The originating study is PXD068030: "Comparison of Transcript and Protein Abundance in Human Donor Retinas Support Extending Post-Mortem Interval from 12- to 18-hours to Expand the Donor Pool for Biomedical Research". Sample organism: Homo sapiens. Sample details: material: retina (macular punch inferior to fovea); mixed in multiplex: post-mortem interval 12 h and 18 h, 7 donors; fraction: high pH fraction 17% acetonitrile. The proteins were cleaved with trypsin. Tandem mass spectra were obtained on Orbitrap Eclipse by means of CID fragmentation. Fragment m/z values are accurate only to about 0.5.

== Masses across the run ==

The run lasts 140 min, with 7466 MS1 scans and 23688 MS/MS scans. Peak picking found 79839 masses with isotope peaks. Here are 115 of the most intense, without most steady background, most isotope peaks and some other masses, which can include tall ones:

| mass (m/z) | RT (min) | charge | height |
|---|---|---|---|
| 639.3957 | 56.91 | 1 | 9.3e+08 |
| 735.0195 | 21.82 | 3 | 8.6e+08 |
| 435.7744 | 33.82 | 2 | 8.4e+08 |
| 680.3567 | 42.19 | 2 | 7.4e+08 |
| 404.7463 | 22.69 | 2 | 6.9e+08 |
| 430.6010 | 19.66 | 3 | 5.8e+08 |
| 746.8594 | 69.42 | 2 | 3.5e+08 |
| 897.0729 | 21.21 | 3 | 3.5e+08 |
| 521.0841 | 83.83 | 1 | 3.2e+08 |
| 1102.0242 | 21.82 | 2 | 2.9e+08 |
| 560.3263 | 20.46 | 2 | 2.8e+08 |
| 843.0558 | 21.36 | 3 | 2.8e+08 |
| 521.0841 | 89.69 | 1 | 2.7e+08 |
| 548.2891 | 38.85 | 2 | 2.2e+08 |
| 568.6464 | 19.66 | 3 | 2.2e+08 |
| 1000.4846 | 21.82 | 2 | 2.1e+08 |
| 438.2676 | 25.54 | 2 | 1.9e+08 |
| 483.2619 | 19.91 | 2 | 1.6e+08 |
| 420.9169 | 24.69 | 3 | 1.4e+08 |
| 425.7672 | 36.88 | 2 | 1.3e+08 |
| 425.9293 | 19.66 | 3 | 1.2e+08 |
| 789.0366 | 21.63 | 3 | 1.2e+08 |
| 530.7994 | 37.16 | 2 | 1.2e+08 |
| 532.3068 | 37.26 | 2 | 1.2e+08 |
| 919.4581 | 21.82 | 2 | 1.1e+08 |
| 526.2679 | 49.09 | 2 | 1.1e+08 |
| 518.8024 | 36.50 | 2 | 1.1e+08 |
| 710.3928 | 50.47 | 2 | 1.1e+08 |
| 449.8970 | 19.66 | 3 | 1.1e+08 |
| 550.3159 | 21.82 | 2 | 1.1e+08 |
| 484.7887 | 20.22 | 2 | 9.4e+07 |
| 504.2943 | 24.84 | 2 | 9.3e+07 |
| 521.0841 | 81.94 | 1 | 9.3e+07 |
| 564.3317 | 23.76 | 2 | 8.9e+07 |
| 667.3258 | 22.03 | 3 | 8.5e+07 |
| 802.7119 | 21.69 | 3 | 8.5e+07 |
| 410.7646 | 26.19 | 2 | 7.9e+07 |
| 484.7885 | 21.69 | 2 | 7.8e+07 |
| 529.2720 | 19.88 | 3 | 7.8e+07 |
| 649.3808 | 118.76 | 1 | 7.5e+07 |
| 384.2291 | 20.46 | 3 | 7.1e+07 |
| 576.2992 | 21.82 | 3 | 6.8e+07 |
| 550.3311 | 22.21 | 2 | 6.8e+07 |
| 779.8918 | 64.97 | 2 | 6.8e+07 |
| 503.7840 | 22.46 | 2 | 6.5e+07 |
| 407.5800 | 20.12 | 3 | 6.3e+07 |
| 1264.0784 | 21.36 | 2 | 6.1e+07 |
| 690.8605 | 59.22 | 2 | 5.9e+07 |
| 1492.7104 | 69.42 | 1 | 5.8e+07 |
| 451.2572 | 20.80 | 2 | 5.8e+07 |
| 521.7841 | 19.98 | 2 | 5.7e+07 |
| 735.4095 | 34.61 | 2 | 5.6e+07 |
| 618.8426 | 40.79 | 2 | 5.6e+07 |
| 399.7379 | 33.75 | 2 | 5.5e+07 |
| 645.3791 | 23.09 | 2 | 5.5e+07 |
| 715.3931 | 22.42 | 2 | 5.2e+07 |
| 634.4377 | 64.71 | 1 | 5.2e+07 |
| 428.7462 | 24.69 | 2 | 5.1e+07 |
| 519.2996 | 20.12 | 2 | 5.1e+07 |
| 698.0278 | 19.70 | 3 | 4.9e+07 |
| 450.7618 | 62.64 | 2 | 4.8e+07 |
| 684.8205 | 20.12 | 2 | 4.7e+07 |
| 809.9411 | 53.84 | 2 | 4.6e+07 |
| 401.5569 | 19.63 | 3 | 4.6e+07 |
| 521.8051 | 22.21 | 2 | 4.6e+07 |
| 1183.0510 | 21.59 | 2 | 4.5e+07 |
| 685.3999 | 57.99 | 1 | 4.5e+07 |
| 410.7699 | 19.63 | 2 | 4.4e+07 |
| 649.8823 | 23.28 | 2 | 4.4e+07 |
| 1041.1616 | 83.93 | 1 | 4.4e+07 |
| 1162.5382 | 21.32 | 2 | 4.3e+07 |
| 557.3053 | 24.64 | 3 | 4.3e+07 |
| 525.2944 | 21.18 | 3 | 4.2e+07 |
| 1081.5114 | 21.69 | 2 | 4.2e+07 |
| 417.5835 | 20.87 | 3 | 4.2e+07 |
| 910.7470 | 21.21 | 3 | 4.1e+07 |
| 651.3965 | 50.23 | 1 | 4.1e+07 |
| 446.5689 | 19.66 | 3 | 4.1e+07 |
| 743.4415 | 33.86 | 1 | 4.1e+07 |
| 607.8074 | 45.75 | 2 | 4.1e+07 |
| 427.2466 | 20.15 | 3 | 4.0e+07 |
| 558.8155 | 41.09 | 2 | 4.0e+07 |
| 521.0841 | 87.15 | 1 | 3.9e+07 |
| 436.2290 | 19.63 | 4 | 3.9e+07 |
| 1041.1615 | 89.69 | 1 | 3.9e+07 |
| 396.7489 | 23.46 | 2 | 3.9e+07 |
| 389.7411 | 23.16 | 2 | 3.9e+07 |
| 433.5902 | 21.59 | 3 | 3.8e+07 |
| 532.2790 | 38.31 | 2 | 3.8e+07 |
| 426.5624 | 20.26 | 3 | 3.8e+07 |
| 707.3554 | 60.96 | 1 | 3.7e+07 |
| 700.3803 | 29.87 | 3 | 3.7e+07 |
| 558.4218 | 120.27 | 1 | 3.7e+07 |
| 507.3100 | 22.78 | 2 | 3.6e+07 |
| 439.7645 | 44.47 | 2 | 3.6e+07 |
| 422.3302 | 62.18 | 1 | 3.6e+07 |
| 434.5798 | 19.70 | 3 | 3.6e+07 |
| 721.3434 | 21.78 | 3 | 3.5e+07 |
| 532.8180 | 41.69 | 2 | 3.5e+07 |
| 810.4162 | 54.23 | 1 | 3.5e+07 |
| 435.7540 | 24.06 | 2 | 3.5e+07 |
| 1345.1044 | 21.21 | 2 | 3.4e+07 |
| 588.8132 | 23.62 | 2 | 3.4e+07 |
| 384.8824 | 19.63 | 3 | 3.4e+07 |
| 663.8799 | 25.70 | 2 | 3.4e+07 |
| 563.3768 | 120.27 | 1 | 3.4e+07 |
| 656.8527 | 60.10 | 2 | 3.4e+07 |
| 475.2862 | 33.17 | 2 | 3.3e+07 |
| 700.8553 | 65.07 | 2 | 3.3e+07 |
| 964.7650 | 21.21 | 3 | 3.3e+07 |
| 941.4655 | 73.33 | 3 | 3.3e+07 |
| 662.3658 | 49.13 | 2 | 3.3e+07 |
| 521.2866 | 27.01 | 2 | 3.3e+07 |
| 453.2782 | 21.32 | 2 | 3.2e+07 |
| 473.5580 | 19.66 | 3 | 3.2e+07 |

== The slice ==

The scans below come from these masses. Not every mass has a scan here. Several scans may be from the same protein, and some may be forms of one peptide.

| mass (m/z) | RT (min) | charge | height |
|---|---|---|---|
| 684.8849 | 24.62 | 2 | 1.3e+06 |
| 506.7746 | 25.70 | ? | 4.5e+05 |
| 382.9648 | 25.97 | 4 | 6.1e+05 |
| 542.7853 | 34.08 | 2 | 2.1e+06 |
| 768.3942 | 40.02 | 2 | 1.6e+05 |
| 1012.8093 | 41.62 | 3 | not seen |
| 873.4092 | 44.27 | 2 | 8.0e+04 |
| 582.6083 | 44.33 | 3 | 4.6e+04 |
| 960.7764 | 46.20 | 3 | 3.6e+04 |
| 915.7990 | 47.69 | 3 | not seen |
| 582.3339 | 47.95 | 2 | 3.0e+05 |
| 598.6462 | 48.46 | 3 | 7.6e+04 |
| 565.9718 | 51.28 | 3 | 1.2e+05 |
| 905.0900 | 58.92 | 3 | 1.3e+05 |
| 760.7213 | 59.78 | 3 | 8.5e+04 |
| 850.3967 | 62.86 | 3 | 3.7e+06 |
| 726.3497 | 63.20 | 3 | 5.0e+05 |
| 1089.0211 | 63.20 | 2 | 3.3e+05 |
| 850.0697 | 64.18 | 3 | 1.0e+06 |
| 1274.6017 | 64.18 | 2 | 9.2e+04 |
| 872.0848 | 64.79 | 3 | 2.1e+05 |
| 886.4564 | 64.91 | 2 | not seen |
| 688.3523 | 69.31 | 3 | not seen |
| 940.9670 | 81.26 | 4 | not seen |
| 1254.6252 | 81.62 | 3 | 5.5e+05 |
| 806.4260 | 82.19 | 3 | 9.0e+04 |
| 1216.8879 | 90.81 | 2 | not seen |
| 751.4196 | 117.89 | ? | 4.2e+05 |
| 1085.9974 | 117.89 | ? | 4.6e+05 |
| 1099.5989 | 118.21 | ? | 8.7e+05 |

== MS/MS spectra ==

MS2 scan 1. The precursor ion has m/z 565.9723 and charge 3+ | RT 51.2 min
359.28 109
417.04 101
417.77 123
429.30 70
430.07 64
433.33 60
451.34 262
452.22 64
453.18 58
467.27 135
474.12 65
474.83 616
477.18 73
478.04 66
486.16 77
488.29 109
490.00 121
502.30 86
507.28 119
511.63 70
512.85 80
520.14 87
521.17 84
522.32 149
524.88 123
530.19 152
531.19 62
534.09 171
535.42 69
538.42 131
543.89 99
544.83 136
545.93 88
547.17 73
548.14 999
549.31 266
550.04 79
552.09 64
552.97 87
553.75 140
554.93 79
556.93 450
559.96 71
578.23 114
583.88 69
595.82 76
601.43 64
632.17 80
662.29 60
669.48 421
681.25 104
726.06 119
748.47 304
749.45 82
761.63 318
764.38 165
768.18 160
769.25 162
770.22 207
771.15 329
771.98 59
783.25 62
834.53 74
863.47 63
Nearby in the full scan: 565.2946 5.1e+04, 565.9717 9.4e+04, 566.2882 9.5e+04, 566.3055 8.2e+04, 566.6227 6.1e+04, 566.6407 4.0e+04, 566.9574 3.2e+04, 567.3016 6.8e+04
Peak labels:
359.28	y3+ +IAR
488.29	y4+ +E
601.43	y5+ +I
748.47	y6+ +F
863.47	y7+ +D
553.75	y9++ +NE
474.83	b5++
548.14	b6++ +F
669.48	b8++ +IE
726.06	b9++ +I
761.63	b10++ +A
749.45	y6+ isotope
Hits:
- (tmtpro)-ERNEDFIEIAR (prob. 99%)

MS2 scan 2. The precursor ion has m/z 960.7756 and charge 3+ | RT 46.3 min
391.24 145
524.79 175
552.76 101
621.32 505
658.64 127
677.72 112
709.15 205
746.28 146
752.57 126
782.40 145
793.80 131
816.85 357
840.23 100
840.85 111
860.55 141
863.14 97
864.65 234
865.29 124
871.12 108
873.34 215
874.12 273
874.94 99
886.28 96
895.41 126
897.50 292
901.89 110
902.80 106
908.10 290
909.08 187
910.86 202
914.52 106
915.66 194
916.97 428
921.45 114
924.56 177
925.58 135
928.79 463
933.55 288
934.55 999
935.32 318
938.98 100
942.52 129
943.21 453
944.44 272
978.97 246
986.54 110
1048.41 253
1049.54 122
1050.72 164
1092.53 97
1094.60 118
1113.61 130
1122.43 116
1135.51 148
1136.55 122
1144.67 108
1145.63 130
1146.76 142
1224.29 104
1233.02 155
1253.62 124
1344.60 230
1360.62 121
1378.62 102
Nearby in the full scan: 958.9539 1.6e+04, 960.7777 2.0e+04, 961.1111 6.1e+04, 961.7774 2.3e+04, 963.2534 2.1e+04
Peak labels:
391.24	y3+ +SER
621.32	y5+ +TE
934.55	y8+ +PSE
1048.41	y9+ +N
524.79	y9++
1135.51	y10+ +S
978.97	y18++
924.56	b6+
1144.67	b8+ +GY
752.57	b12++
816.85	b13++ +E
916.97	b15++ +LS
864.65	b14-H2O++
908.10	b15-H2O++
1049.54	y9+ isotope
1136.55	y10+ isotope
Hits:
- (tmtpro)-GPNYTSGYGTNSELSNPSETESER (prob. 90%)

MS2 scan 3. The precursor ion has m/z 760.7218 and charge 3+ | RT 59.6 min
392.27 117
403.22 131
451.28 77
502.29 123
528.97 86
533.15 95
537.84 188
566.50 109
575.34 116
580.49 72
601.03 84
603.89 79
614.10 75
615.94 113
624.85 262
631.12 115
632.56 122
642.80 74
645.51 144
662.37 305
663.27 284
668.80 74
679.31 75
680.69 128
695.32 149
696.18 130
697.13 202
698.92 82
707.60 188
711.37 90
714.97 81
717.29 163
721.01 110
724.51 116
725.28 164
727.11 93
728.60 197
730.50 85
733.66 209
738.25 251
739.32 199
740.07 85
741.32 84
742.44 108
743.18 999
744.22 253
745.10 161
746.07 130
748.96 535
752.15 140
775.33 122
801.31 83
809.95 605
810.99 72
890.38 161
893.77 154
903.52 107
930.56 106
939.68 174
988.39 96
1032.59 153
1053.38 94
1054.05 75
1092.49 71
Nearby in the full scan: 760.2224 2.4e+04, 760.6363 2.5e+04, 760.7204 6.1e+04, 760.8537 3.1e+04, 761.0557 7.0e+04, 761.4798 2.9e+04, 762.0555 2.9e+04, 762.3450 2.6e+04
Peak labels:
403.22	y3+ +DIR
502.29	y4+ +V
662.37	y5+ +C(cam)
775.33	y6+ +I
903.52	y7+ +Q
1032.59	y8+ +E
645.51	y11++ +TGV
724.51	y13++ +GT
392.27	b1+ +(tmtpro)-S
890.38	b6+
1092.49	b8+ +TT
575.34	b9++ +G
624.85	b10++ +V
809.95	b13++ +EQI
939.68	b15++ +C(cam)V
566.50	y9++ or b9-H2O++
Hits:
- (tmtpro)-SPQTN(deam)GTTGVEQIC(cam)VDIR (prob. 85%)
- another sequence or form (prob. 15%)

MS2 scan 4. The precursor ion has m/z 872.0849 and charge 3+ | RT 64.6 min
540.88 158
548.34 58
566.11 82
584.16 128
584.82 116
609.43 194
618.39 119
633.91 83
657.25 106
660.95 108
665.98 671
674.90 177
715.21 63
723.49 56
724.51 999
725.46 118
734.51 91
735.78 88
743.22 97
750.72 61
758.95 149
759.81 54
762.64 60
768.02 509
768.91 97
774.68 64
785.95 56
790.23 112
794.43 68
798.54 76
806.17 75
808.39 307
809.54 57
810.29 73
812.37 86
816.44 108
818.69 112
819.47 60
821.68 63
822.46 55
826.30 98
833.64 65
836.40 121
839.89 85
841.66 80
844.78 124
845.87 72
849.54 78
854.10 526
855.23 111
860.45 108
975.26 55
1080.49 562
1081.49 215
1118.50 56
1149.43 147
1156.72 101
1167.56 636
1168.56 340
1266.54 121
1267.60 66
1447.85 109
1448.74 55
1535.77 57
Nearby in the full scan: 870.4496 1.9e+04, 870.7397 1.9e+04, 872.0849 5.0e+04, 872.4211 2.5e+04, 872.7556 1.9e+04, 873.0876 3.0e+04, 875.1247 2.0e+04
Peak labels:
566.11	y4+
1080.49	y9+
540.88	y9++
1167.56	y10+ +S
1266.54	y11+ +V
633.91	y11++
826.30	y15++
849.54	b6+
618.39	b11++
674.90	b12++ +L
1447.85	b13+ +V
724.51	b13++
768.02	b14++ +S
816.44	b15++ +P
844.78	b16++ +G
1149.43	y10-H2O+
609.43	b11-H2O++
665.98	b12-H2O++
758.95	b14-H2O++
1081.49	y9+ isotope
1168.56	y10+ isotope
1267.60	y11+ isotope
Hits:
- (tmtpro)-TAAGDEGGGQSLVSPGSC(cam)LEDFR (prob. 90%)

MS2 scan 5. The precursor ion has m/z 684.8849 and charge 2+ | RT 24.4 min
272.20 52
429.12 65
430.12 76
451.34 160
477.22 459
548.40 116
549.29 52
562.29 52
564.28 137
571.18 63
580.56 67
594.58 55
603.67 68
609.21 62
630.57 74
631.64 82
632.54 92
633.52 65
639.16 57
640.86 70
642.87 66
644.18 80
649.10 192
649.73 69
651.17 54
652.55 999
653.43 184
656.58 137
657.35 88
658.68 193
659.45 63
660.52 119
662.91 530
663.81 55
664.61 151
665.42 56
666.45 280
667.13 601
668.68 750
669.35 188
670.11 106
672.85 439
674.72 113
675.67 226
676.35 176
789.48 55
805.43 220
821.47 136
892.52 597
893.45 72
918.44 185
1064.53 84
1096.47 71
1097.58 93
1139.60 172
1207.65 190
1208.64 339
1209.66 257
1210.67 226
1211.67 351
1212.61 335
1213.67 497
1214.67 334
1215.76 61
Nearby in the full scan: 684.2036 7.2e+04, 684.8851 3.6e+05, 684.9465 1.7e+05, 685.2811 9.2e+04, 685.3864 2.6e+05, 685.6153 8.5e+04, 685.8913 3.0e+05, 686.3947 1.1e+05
Peak labels:
451.34	y1+ +K(tmtpro)
580.56	y2+ +E
805.43	y4+ +PQ
892.52	y5+ +S
477.22	b2+ +(tmtpro)-GD
564.28	b3+ +S
789.48	b5+ +PQ
918.44	b6+ +E
562.29	y2-H2O+
675.67	precursor-H2O++
893.45	y5+ isotope
Hits:
- (tmtpro)-GDSPQEK(tmtpro) (prob. 25%)
- another sequence or form (prob. 75%)

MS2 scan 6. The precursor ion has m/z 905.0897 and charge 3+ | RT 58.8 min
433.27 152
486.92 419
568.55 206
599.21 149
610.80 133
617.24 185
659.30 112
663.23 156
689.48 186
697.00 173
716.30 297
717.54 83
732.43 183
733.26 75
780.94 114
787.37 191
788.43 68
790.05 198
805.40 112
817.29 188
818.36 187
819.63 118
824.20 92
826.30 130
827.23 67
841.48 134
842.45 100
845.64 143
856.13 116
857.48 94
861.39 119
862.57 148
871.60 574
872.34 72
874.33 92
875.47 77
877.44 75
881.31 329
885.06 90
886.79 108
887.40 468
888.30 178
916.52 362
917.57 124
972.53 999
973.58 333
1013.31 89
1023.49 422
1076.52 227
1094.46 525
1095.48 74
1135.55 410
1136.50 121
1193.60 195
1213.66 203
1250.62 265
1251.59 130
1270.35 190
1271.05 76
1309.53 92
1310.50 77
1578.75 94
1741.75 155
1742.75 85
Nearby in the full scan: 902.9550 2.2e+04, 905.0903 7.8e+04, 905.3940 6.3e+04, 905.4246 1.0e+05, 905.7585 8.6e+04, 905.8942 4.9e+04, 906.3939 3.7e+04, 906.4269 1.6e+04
Peak labels:
689.48	y5+
818.36	y6+ +E
875.47	y7+ +G
972.53	y8+ +P
486.92	y8++
1135.55	y9+ +Y
568.55	y9++
1250.62	y10+ +D
819.63	y15++
433.27	b2+ +(tmtpro)-GA
716.30	b5+ +PEG
817.29	b6+ +T
916.52	b7+ +V
1076.52	b8+ +C(cam)
610.80	b10++ +GS
697.00	b12++ +DG
732.43	b13++ +A
1578.75	b14+ +D
790.05	b14++
1741.75	b15+ +Y
871.60	b15++
1013.31	b18++ +PGE
1213.66	b21++ +C(cam)QL
1270.35	b22++ +L
857.48	y7-H2O+
780.94	b14-H2O++
862.57	b15-H2O++
659.30	b4+ or b11-H2O++
917.57	b7+ isotope
973.58	y8+ isotope
1136.50	y9+ isotope
1251.59	y10+ isotope
1742.75	b15+ isotope
Hits:
- (tmtpro)-GAPEGTVC(cam)GSDGADYPGEC(cam)QLLR (prob. 99%)

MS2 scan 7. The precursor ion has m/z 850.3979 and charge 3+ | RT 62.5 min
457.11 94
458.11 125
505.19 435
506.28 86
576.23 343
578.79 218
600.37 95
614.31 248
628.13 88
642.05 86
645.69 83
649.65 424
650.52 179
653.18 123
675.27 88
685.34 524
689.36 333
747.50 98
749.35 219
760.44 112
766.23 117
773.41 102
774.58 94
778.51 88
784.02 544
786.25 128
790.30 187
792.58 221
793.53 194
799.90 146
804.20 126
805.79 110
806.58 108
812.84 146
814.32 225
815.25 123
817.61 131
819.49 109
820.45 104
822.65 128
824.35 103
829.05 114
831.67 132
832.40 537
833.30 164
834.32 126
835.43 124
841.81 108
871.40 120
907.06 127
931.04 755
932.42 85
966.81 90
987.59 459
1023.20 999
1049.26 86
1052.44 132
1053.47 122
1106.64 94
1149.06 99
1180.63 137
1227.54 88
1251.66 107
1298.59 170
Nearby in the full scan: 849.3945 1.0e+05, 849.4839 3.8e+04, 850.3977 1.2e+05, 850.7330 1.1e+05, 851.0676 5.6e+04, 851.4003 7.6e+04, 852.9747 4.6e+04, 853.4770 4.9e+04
Peak labels:
505.19	y4+
576.23	y5+ +A
689.36	y6+ +I
1052.44	y9+ +SLY
1180.63	y10+ +Q
1251.66	y11+ +A
1227.54	b10+
1298.59	b11+ +A
649.65	b11++
685.34	b12++ +A
749.35	b13++ +Q
931.04	b16++ +SLY
987.59	b17++ +I
1023.20	b18++ +A
1149.06	b20++ +N(deam)H
784.02	b14-H2O++
506.28	y4+ isotope
Hits:
- (tmtpro)-YEGSGEDGGAAAQSLYIAN(deam)HAY (prob. 85%)
- another sequence or form (prob. 15%)

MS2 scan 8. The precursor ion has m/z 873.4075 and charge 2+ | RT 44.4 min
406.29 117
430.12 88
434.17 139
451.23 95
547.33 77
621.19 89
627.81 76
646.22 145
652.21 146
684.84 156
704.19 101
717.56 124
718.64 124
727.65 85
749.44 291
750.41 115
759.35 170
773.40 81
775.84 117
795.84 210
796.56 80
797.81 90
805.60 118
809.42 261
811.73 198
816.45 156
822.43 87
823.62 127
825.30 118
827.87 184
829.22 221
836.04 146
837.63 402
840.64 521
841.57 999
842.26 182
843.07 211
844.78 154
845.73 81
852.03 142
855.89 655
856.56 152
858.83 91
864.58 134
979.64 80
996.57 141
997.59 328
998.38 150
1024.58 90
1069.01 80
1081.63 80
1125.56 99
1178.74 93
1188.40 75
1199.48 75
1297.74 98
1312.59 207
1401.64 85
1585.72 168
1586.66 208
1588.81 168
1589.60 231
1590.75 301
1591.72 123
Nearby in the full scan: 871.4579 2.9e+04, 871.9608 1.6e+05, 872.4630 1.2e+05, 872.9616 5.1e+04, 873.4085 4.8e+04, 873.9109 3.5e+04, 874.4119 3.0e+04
Peak labels:
621.19	y7+
997.59	y10+ +SC(cam)E
1199.48	y12+ +SD
1312.59	y13+ +L
434.17	b1+ +(tmtpro)-E
749.44	b4+ +LSD
996.57	b6+ +SC(cam)
1125.56	b7+ +E
406.29	a1+
864.58	precursor-H2O++
Hits:
- (tmtpro)-ELSDSC(cam)EGAFGGGR (prob. 90%)

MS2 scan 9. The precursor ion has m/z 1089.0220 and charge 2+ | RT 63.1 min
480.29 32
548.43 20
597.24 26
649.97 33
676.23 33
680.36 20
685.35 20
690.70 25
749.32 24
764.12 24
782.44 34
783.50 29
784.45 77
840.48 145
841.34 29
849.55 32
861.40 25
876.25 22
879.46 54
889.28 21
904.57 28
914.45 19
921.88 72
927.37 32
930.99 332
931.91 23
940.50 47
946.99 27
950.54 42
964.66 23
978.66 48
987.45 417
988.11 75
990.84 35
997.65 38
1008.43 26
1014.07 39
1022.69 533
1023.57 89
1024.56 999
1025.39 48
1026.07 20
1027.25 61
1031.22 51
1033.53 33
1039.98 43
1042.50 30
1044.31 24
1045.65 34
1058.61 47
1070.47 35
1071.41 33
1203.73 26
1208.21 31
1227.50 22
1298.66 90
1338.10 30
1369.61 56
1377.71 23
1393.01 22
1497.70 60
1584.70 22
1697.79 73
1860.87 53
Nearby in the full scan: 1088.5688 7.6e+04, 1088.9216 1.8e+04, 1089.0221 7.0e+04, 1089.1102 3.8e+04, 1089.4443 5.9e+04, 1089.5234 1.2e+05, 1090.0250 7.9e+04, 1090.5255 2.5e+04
Compared with scan 7, the neutral mass is about 372.14 Da lighter. The peaks in common include that scan's b10+ and b11+. Moved by the same mass: scan 7's y9+ to 680.36 (y6+ here), y11+ to 879.46 (y8+ here).
Peak labels:
480.29	y4+
680.36	y6+ +SL
879.46	y8+ +AQ
950.54	y9+ +A
597.24	b2+ +(tmtpro)-YE
927.37	b6+
1042.50	b7+ +D
1227.50	b10+ +GGA
1298.66	b11+ +A
1369.61	b12+ +A
1497.70	b13+ +Q
1584.70	b14+ +S
1697.79	b15+ +L
1860.87	b16+ +Y
861.40	y8-H2O+
1024.56	b7-H2O+
1025.39	b7-H2O+ isotope
Hits:
- (tmtpro)-YEGSGEDGGAAAQSLYIAN (prob. 99%)

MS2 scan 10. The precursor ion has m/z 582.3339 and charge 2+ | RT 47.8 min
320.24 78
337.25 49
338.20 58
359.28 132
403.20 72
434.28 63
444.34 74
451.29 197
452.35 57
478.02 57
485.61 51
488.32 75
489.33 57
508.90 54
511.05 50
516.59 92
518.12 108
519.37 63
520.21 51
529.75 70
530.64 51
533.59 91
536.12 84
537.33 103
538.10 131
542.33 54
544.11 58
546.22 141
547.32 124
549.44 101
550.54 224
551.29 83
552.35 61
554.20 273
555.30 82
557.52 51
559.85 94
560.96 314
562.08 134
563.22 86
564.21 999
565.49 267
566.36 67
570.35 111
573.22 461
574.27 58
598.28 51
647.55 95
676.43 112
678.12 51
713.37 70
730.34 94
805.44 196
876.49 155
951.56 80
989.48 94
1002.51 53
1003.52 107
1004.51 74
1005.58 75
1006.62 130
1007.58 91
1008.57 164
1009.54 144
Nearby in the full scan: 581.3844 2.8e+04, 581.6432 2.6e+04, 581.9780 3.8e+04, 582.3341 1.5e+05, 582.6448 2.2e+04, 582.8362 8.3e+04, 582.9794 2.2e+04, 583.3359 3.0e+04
Peak labels:
359.28	y3+ +ALR
488.32	y4+ +E
730.34	y6+ +LE
434.28	b1+ +(tmtpro)-E
547.32	b2+ +L
676.43	b3+ +E
805.44	b4+ +E
876.49	b5+ +A
989.48	b6+ +L
713.37	y6-NH3+
519.37	a2+
573.22	precursor-H2O++
Hits:
- (tmtpro)-ELEEALR (prob. 70%)
- (tmtpro)-ELEEAIR (prob. 20%)

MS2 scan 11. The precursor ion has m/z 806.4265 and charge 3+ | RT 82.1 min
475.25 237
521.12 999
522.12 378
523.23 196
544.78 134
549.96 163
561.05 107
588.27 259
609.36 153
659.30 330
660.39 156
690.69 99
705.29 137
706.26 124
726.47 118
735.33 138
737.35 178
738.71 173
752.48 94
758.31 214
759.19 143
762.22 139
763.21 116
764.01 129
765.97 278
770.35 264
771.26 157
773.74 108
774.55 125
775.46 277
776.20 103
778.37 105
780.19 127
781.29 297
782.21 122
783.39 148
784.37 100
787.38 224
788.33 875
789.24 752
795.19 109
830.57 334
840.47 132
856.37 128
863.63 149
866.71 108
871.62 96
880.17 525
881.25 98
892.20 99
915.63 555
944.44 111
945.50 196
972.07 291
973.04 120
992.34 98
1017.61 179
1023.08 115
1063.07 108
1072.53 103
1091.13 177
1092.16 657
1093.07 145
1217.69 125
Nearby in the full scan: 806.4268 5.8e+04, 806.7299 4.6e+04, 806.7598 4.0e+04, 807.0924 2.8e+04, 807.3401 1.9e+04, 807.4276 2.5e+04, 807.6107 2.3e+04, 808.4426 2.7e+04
Peak labels:
475.25	y4+
588.27	y5+ +L
659.30	y6+ +A
758.31	y7+ +V
944.44	y9+ +GE
1072.53	y10+ +Q
788.33	b5+
1017.61	b7+ +TQ
1217.69	b9+ +AE
737.35	b11++ +QQ
765.97	b12++ +G
830.57	b13++ +E
880.17	b14++ +V
915.63	b15++ +A
972.07	b16++ +L
660.39	y6+ isotope
Hits:
- (tmtpro)-LEAAVTQAEQQGEVALNDAR (prob. 90%)

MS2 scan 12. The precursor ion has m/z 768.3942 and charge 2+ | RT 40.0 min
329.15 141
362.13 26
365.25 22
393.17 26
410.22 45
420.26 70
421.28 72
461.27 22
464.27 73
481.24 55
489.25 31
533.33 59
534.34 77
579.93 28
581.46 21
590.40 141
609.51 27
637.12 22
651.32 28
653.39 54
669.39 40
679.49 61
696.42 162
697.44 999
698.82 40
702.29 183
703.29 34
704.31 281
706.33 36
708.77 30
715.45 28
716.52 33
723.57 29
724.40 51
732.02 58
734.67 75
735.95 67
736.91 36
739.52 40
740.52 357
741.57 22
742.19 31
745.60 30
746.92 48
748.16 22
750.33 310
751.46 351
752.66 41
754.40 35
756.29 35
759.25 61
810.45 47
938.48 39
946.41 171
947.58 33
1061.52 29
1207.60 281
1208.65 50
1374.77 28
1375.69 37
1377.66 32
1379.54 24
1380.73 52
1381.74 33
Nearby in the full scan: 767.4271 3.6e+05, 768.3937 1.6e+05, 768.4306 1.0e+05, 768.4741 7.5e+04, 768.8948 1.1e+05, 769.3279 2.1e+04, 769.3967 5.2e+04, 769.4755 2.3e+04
Peak labels:
329.15	y3+ +GPR
946.41	y9+
1061.52	y10+ +D
362.13	b1+ +(tmtpro)-G
590.40	b3+ +LD
810.45	b5+ +GY
938.48	b6+ +Q
1207.60	b9+ +GPD
947.58	y9+ isotope
1208.65	b9+ isotope
Hits:
- (tmtpro)-GLDGYQGPDGPR (prob. 90%)

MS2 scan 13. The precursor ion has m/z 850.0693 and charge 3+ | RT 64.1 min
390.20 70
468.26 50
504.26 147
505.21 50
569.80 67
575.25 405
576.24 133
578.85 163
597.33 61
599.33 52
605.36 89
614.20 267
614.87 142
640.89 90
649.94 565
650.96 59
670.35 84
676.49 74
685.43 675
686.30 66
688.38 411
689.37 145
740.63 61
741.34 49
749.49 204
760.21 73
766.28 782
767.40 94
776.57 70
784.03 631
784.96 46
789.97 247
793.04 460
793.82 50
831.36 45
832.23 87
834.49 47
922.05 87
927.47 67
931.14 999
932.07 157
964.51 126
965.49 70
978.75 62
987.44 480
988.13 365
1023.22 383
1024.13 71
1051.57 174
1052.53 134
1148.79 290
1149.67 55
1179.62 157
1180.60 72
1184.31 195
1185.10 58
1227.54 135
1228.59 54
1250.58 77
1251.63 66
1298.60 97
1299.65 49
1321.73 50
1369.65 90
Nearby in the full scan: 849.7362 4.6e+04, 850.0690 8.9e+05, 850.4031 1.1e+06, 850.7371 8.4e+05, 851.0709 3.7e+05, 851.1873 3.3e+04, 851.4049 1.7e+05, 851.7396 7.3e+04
Relative to scan 7, this peptide measures about 0.99 Da lighter. The peaks in common include that scan's b11+, b11++, b12++, b13++, b16++, b17++, b18++ and b20++.
Peak labels:
390.20	y3+ +HAY
504.26	y4+ +N
575.25	y5+ +A
688.38	y6+ +I
964.51	y8+ +LY
1051.57	y9+ +S
1179.62	y10+ +Q
1250.58	y11+ +A
1321.73	y12+ +A
468.26	b1+ +(tmtpro)-Y
597.33	b2+ +E
741.34	b4+ +GS
927.47	b6+ +GE
578.85	b9++ +DGG
1227.54	b10+ +A
1298.60	b11+ +A
649.94	b11++
1369.65	b12+ +A
685.43	b12++
749.49	b13++ +Q
793.04	b14++ +S
931.14	b16++ +LY
987.44	b17++ +I
1023.22	b18++ +A
1148.79	b20++ +NH
1184.31	b21++ +A
670.35	y6-H2O+
834.49	y7-NH3+
640.89	b11-H2O++
676.49	b12-H2O++
784.03	b14-H2O++
922.05	b16-H2O++
505.21	y4+ isotope
576.24	y5+ isotope
689.37	y6+ isotope
965.49	y8+ isotope
1052.53	y9+ isotope
1180.60	y10+ isotope
1228.59	b10+ isotope
1251.63	y11+ isotope
1299.65	b11+ isotope
Hits:
- (tmtpro)-YEGSGEDGGAAAQSLYIANHAY (prob. 99%)

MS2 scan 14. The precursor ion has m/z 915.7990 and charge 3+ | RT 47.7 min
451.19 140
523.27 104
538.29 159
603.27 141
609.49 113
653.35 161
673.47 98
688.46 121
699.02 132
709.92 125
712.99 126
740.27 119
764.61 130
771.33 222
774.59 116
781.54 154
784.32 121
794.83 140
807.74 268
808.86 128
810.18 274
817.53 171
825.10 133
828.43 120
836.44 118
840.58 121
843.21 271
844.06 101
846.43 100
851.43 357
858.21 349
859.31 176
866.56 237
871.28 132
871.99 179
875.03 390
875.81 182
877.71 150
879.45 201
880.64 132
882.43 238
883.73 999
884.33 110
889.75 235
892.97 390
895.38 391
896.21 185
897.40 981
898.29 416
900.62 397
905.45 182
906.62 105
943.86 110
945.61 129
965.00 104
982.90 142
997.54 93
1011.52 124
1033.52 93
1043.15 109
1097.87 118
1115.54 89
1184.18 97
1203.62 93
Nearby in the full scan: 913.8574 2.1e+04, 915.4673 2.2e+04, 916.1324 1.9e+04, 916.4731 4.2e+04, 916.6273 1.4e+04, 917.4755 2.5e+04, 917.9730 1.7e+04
Peak labels:
451.19	y1+ +K(tmtpro)
538.29	y2+ +S
653.35	y3+ +D
781.54	y4+ +Q
1011.52	y6+ +TE
771.33	y11++
828.43	y12++ +N
900.62	y14++ +SG
817.53	b5+
945.61	b6+ +Q
1203.62	b9+ +SGN
709.92	b11++ +SQ
774.59	b12++ +E
Hits:
- (tmtpro)-VDNALQSGNSQESVTEQDSK(tmtpro) at M+1 (prob. 70%)
- another sequence or form (prob. 30%)

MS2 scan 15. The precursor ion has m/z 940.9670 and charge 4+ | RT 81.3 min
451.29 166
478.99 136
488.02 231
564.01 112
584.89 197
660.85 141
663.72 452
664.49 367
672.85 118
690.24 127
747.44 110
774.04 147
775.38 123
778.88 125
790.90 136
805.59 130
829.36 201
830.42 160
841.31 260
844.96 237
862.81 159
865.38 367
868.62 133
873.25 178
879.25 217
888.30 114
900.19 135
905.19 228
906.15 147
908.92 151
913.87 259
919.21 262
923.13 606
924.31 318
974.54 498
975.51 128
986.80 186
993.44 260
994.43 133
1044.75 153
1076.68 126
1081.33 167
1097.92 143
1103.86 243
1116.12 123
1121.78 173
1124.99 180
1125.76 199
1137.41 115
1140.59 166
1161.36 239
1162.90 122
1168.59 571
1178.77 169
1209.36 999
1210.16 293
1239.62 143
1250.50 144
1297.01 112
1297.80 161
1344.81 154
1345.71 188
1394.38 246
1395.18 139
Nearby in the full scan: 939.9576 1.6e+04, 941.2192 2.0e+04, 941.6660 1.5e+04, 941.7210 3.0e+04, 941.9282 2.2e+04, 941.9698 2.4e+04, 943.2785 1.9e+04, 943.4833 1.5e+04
Peak labels:
829.36	y7+
1168.59	y10+ +PEL
584.89	y10++
1239.62	y11+ +A
1076.68	y21++
1124.99	y22++ +P
1209.36	y24++ +PA
1394.38	y27++ +PSW
974.54	b7+
1344.81	b10+ +PSW
1140.59	b9-H2O+
1345.71	y26++ or b25++
975.51	b7+ isotope
Hits:
- (tmtpro)-AIGPTETPSWPAPDAAAEDSPGVAPELPEDEAIR (prob. 90%)

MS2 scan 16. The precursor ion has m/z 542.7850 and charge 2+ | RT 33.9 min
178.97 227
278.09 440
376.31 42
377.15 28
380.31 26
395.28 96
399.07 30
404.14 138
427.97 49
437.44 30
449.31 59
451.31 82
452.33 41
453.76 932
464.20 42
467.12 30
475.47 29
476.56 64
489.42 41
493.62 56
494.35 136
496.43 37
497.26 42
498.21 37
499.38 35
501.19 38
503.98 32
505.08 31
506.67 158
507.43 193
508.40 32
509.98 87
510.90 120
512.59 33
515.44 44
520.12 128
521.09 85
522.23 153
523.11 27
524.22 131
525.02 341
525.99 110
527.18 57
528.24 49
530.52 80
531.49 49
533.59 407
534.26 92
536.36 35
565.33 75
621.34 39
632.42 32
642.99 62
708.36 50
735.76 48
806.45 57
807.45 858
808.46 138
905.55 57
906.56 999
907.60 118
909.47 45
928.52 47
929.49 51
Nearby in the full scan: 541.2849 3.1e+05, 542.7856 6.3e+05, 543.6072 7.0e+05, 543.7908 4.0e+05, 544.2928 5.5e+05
Peak labels:
178.97	y1+ +C(cam)
278.09	y2+ +V
464.20	y4+ +SV
449.31	b2+ +(tmtpro)-SG
621.34	b4+ +TA
708.36	b5+ +S
807.45	b6+ +V
906.56	b7+ +V
522.23	a3+
533.59	precursor-H2O++
808.46	b6+ isotope
907.60	b7+ isotope
Hits:
- (tmtpro)-SGTASVVC(cam) (prob. 95%)

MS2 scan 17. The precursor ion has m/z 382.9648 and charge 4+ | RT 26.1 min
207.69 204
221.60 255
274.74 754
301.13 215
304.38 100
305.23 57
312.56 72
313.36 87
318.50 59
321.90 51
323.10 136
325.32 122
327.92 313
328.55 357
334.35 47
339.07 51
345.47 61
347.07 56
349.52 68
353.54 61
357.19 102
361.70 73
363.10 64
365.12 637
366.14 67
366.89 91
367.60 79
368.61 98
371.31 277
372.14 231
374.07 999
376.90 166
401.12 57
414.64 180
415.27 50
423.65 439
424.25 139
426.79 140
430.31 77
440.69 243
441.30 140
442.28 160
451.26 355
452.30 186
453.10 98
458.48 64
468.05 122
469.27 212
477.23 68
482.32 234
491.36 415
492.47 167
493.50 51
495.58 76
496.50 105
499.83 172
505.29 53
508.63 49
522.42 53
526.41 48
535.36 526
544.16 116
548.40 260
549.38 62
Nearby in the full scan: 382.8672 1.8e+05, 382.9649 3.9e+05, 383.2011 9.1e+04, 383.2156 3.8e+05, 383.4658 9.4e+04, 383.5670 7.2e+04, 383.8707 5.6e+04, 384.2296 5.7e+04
Peak labels:
548.40	y2+ +PK(tmtpro)
274.74	y2++
442.28	b1+ +(tmtpro)-H
440.69	b5++
491.36	b6++ +T
327.92	b6+++
451.26	y1+ or y5++
549.38	y2+ isotope
Hits:
- (tmtpro)-HADDHTPK(tmtpro) (prob. 99%)

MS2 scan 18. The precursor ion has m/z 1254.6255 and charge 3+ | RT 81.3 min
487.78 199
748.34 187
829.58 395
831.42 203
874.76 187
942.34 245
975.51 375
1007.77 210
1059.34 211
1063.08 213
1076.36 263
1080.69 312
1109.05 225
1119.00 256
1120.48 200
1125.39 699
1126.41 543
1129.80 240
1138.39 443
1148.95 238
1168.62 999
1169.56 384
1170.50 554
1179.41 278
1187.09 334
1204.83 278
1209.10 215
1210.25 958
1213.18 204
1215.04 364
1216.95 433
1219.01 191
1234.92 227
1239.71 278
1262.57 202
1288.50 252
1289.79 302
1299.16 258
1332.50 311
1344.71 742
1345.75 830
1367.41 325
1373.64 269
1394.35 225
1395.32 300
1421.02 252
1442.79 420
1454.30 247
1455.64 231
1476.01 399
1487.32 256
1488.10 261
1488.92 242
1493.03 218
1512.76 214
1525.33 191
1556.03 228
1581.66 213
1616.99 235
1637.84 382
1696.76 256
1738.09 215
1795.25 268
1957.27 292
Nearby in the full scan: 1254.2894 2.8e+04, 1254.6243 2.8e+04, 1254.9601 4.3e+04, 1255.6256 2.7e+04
Peak labels:
829.58	y7+
942.34	y8+ +L
1168.62	y10+ +PE
1239.71	y11+ +A
1493.03	y14+ +PGV
1076.36	y21++
1125.39	y22++ +P
1209.10	y24++ +PA
1394.35	y27++ +PSW
1344.71	b10+
1512.76	b12+ +PA
1345.75	y26++ or b25++
1169.56	y10+ isotope
Hits:
- (tmtpro)-AIGPTETPSWPAPDAAAEDSPGVAPELPEDEAIR at M+1 (prob. 90%)

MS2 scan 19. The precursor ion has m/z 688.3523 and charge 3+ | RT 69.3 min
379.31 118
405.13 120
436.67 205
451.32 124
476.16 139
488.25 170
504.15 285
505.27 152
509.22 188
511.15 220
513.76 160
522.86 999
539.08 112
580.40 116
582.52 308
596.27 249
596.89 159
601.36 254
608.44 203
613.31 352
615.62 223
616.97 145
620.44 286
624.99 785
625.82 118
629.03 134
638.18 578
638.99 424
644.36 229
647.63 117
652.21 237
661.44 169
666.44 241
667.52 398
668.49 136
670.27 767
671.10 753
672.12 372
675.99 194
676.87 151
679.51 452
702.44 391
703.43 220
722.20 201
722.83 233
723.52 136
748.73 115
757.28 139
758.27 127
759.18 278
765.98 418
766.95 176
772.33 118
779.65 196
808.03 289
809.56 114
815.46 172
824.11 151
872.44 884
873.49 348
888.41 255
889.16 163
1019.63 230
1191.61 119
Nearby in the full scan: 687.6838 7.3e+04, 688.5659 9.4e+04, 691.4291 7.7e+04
Peak labels:
488.25	y4+
601.36	y5+ +L
702.44	y6+ +T
1019.63	y9+ +FGI
620.44	b3+ +(tmtpro)-EAN(deam)
379.31	b4++ +H
522.86	b7++ +DGD
624.99	b9++ +FG
824.11	b13++
888.41	b14++ +E
436.67	y8++ or b5++
596.27	b8++ or y11++
722.83	b11-H2O++ or y13++
815.46	y7+ or y15++
872.44	b5+ or y8+
1191.61	y11+ or b8+
703.43	y6+ isotope
Hits:
- (tmtpro)-EAN(deam)HDGDFGITLAELR (prob. 98%)

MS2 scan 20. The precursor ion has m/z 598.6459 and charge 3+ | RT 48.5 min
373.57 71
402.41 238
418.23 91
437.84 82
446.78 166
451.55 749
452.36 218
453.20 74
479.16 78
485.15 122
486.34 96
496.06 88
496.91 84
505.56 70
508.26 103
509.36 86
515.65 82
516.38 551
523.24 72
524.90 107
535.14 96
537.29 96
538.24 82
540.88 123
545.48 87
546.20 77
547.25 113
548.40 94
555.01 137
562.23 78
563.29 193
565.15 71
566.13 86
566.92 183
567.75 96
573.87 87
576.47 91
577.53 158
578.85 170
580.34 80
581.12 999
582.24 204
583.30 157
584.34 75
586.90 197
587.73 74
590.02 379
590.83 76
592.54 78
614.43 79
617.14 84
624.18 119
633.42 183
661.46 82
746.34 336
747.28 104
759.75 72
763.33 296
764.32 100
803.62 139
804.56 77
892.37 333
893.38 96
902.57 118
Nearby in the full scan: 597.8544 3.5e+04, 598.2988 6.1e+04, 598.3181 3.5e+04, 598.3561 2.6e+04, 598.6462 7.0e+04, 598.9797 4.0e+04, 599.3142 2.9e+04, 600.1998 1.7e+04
Peak labels:
418.23	y3+ +ENR
547.25	y4+ +E
763.33	y6+ +N(deam)T
892.37	y7+ +E
446.78	y7++
524.90	y9++ +GV
581.12	y10++ +I
633.42	b3+ +(tmtpro)-LSQ
902.57	b6+ +IGV
451.55	b6++
516.38	b7++ +E
573.87	b8++ +N(deam)
746.34	b4+ or y6-NH3+
764.32	y6+ isotope
893.38	y7+ isotope
Hits:
- (tmtpro)-LSQIGVEN(deam)TEENR (prob. 85%)
- (tmtpro)-LSQIGVENTEEN(deam)R (prob. 15%)

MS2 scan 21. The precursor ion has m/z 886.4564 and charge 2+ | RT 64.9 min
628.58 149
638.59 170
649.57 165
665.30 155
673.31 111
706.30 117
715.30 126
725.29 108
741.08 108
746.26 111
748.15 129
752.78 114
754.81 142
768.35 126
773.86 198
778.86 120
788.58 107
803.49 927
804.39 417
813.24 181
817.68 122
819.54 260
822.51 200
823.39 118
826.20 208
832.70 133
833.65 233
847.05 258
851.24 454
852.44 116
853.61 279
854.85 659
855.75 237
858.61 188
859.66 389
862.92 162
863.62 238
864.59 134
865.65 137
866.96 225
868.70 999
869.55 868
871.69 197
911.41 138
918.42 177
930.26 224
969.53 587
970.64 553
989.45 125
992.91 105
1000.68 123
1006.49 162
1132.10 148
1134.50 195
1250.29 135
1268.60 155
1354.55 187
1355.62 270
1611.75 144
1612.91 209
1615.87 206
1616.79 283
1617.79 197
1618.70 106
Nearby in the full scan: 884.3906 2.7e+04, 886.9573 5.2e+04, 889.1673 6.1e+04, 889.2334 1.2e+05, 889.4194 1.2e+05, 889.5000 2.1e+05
Peak labels:
746.26	y6+
803.49	y7+ +G
918.42	y8+ +D
1134.50	y10+ +SE
649.57	y11++ +Y
1354.55	y12+ +G
638.59	b3+ +(tmtpro)-LGY
725.29	b4+ +S
969.53	b6+ +ED
1268.60	b9+ +GLE
804.39	y7+ isotope
Hits:
- (tmtpro)-LGYSEDGLEELSR (prob. 99%)

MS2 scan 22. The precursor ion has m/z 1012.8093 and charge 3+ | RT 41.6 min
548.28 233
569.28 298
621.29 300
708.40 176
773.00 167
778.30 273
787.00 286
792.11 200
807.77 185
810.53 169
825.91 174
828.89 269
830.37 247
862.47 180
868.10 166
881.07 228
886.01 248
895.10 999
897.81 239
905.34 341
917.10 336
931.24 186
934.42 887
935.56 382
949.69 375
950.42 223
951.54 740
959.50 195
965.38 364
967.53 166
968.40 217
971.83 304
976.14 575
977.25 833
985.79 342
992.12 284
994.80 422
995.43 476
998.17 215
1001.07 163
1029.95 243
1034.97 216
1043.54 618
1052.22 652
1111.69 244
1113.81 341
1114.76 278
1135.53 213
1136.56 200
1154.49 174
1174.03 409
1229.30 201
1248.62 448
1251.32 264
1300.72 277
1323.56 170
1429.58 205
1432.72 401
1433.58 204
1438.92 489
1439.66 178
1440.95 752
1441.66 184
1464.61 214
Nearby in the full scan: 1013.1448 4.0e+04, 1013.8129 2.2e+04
Compared with scan 2, the neutral mass is about 156.10 Da heavier. Recurring here: scan 2's y5+, y8+ and y10+. Shifted by that mass, divided by the ion's charge: scan 2's b8+ to 1300.72 (b9+ here), b12++ to 830.37 (b13++ here), b13++ to 895.10 (b14++ here), b15++ to 995.43 (b16++ here).
Peak labels:
621.29	y5+
934.42	y8+ +PSE
1135.53	y10+ +SN
1248.62	y11+ +L
1464.61	y13+ +SE
950.42	y17++
1154.49	y21++
569.28	b8++
1300.72	b9+ +Y
787.00	b12++ +GTN
830.37	b13++ +S
895.10	b14++ +E
951.54	b15++ +L
995.43	b16++ +S
1052.22	b17++ +N
1323.56	b22++
1441.66	b11-NH3+
886.01	b14-H2O++
935.56	y8+ isotope
Hits:
- (tmtpro)-RGPNYTSGYGTNSELSNPSETESER (prob. 90%)

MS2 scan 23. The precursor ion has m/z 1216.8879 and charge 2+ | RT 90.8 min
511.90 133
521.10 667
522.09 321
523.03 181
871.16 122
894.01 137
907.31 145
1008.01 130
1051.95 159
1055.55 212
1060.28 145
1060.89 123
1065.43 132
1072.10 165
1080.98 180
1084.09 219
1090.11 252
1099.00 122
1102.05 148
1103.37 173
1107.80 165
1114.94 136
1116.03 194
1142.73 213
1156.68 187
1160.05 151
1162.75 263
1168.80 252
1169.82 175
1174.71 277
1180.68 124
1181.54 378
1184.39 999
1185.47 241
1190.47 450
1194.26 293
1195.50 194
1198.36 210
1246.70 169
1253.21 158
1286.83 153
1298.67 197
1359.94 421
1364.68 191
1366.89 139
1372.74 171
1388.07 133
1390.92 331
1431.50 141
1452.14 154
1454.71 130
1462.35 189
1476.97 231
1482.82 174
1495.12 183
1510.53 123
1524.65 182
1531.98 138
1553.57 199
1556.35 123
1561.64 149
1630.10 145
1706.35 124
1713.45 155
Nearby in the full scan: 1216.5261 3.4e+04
Peak labels: -
Hits: no confident match

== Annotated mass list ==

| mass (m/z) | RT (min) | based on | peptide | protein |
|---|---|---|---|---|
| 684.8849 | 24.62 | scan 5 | (tmtpro)-GDSPQEK(tmtpro) (only a guess) | TFAM, if the peptide is right |
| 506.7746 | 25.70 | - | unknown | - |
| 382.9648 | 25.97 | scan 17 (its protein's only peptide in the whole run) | (tmtpro)-HADDHTPK(tmtpro) | TJP1 (rests on one peptide) |
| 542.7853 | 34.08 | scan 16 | (tmtpro)-SGTASVVC(cam) | Immunoglobulin kappa light chain (P0DOX7) (or a close relative) |
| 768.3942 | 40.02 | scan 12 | (tmtpro)-GLDGYQGPDGPR | COL4A2 |
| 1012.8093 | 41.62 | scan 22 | (tmtpro)-RGPNYTSGYGTNSELSNPSETESER | FXR1 |
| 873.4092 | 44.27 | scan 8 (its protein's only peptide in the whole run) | (tmtpro)-ELSDSC(cam)EGAFGGGR | WNK2 (rests on one peptide) |
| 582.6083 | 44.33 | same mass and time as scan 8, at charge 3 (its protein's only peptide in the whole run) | (tmtpro)-ELSDSC(cam)EGAFGGGR | WNK2 (rests on one peptide) |
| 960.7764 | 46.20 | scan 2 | (tmtpro)-GPNYTSGYGTNSELSNPSETESER | FXR1 |
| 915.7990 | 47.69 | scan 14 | (tmtpro)-VDNALQSGNSQESVTEQDSK(tmtpro) at M+1 (uncertain) | Immunoglobulin kappa light chain (P0DOX7) (or a close relative), if the peptide is right |
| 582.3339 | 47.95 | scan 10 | (tmtpro)-ELEEALR (I or L uncertain) | SYNM (or a close relative) |
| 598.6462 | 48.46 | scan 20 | (tmtpro)-LSQIGVEN(deam)TEENR (site uncertain) | ALDOC |
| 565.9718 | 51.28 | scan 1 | (tmtpro)-ERNEDFIEIAR | SYNJ1 |
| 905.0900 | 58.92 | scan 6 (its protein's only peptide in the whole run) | (tmtpro)-GAPEGTVC(cam)GSDGADYPGEC(cam)QLLR | AGRN (rests on one peptide) |
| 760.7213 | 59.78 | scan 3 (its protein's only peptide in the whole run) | (tmtpro)-SPQTN(deam)GTTGVEQIC(cam)VDIR | GPM6B (rests on one peptide) |
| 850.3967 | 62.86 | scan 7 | (tmtpro)-YEGSGEDGGAAAQSLYIAN(deam)HAY | ALDOC |
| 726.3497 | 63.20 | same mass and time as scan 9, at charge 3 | (tmtpro)-YEGSGEDGGAAAQSLYIAN | ALDOC |
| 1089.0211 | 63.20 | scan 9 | (tmtpro)-YEGSGEDGGAAAQSLYIAN | ALDOC |
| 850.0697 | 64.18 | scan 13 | (tmtpro)-YEGSGEDGGAAAQSLYIANHAY | ALDOC |
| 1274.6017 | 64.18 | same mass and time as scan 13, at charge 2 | (tmtpro)-YEGSGEDGGAAAQSLYIANHAY | ALDOC |
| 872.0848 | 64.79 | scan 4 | (tmtpro)-TAAGDEGGGQSLVSPGSC(cam)LEDFR | COL4A2 |
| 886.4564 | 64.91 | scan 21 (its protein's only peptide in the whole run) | (tmtpro)-LGYSEDGLEELSR | LRIT1 (rests on one peptide) |
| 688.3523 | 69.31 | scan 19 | (tmtpro)-EAN(deam)HDGDFGITLAELR | ATP2B1 |
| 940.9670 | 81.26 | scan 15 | (tmtpro)-AIGPTETPSWPAPDAAAEDSPGVAPELPEDEAIR | RBP3 |
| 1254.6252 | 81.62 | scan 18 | (tmtpro)-AIGPTETPSWPAPDAAAEDSPGVAPELPEDEAIR at M+1 | RBP3 |
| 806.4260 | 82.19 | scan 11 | (tmtpro)-LEAAVTQAEQQGEVALNDAR | - |
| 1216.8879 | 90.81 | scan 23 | unknown | - |
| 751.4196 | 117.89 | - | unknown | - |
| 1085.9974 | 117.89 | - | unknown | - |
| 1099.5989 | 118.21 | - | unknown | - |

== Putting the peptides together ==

- Scans 2 and 22: 2 peptides of RNA-binding protein FXR1 (FXR1, P51114). These scans cover residues 391-415 of its 621 residues.
- Scans 4 and 12: 2 peptides of Collagen alpha-2(IV) chain (COL4A2, P08572). These scans cover residues 323-334 and 1629-1651 of its 1712 residues.
- Scans 7, 9, 13 and 20: 3 peptides of Fructose-bisphosphate aldolase C (ALDOC, P09972). These scans cover residues 44-56 and 343-364 of its 364 residues.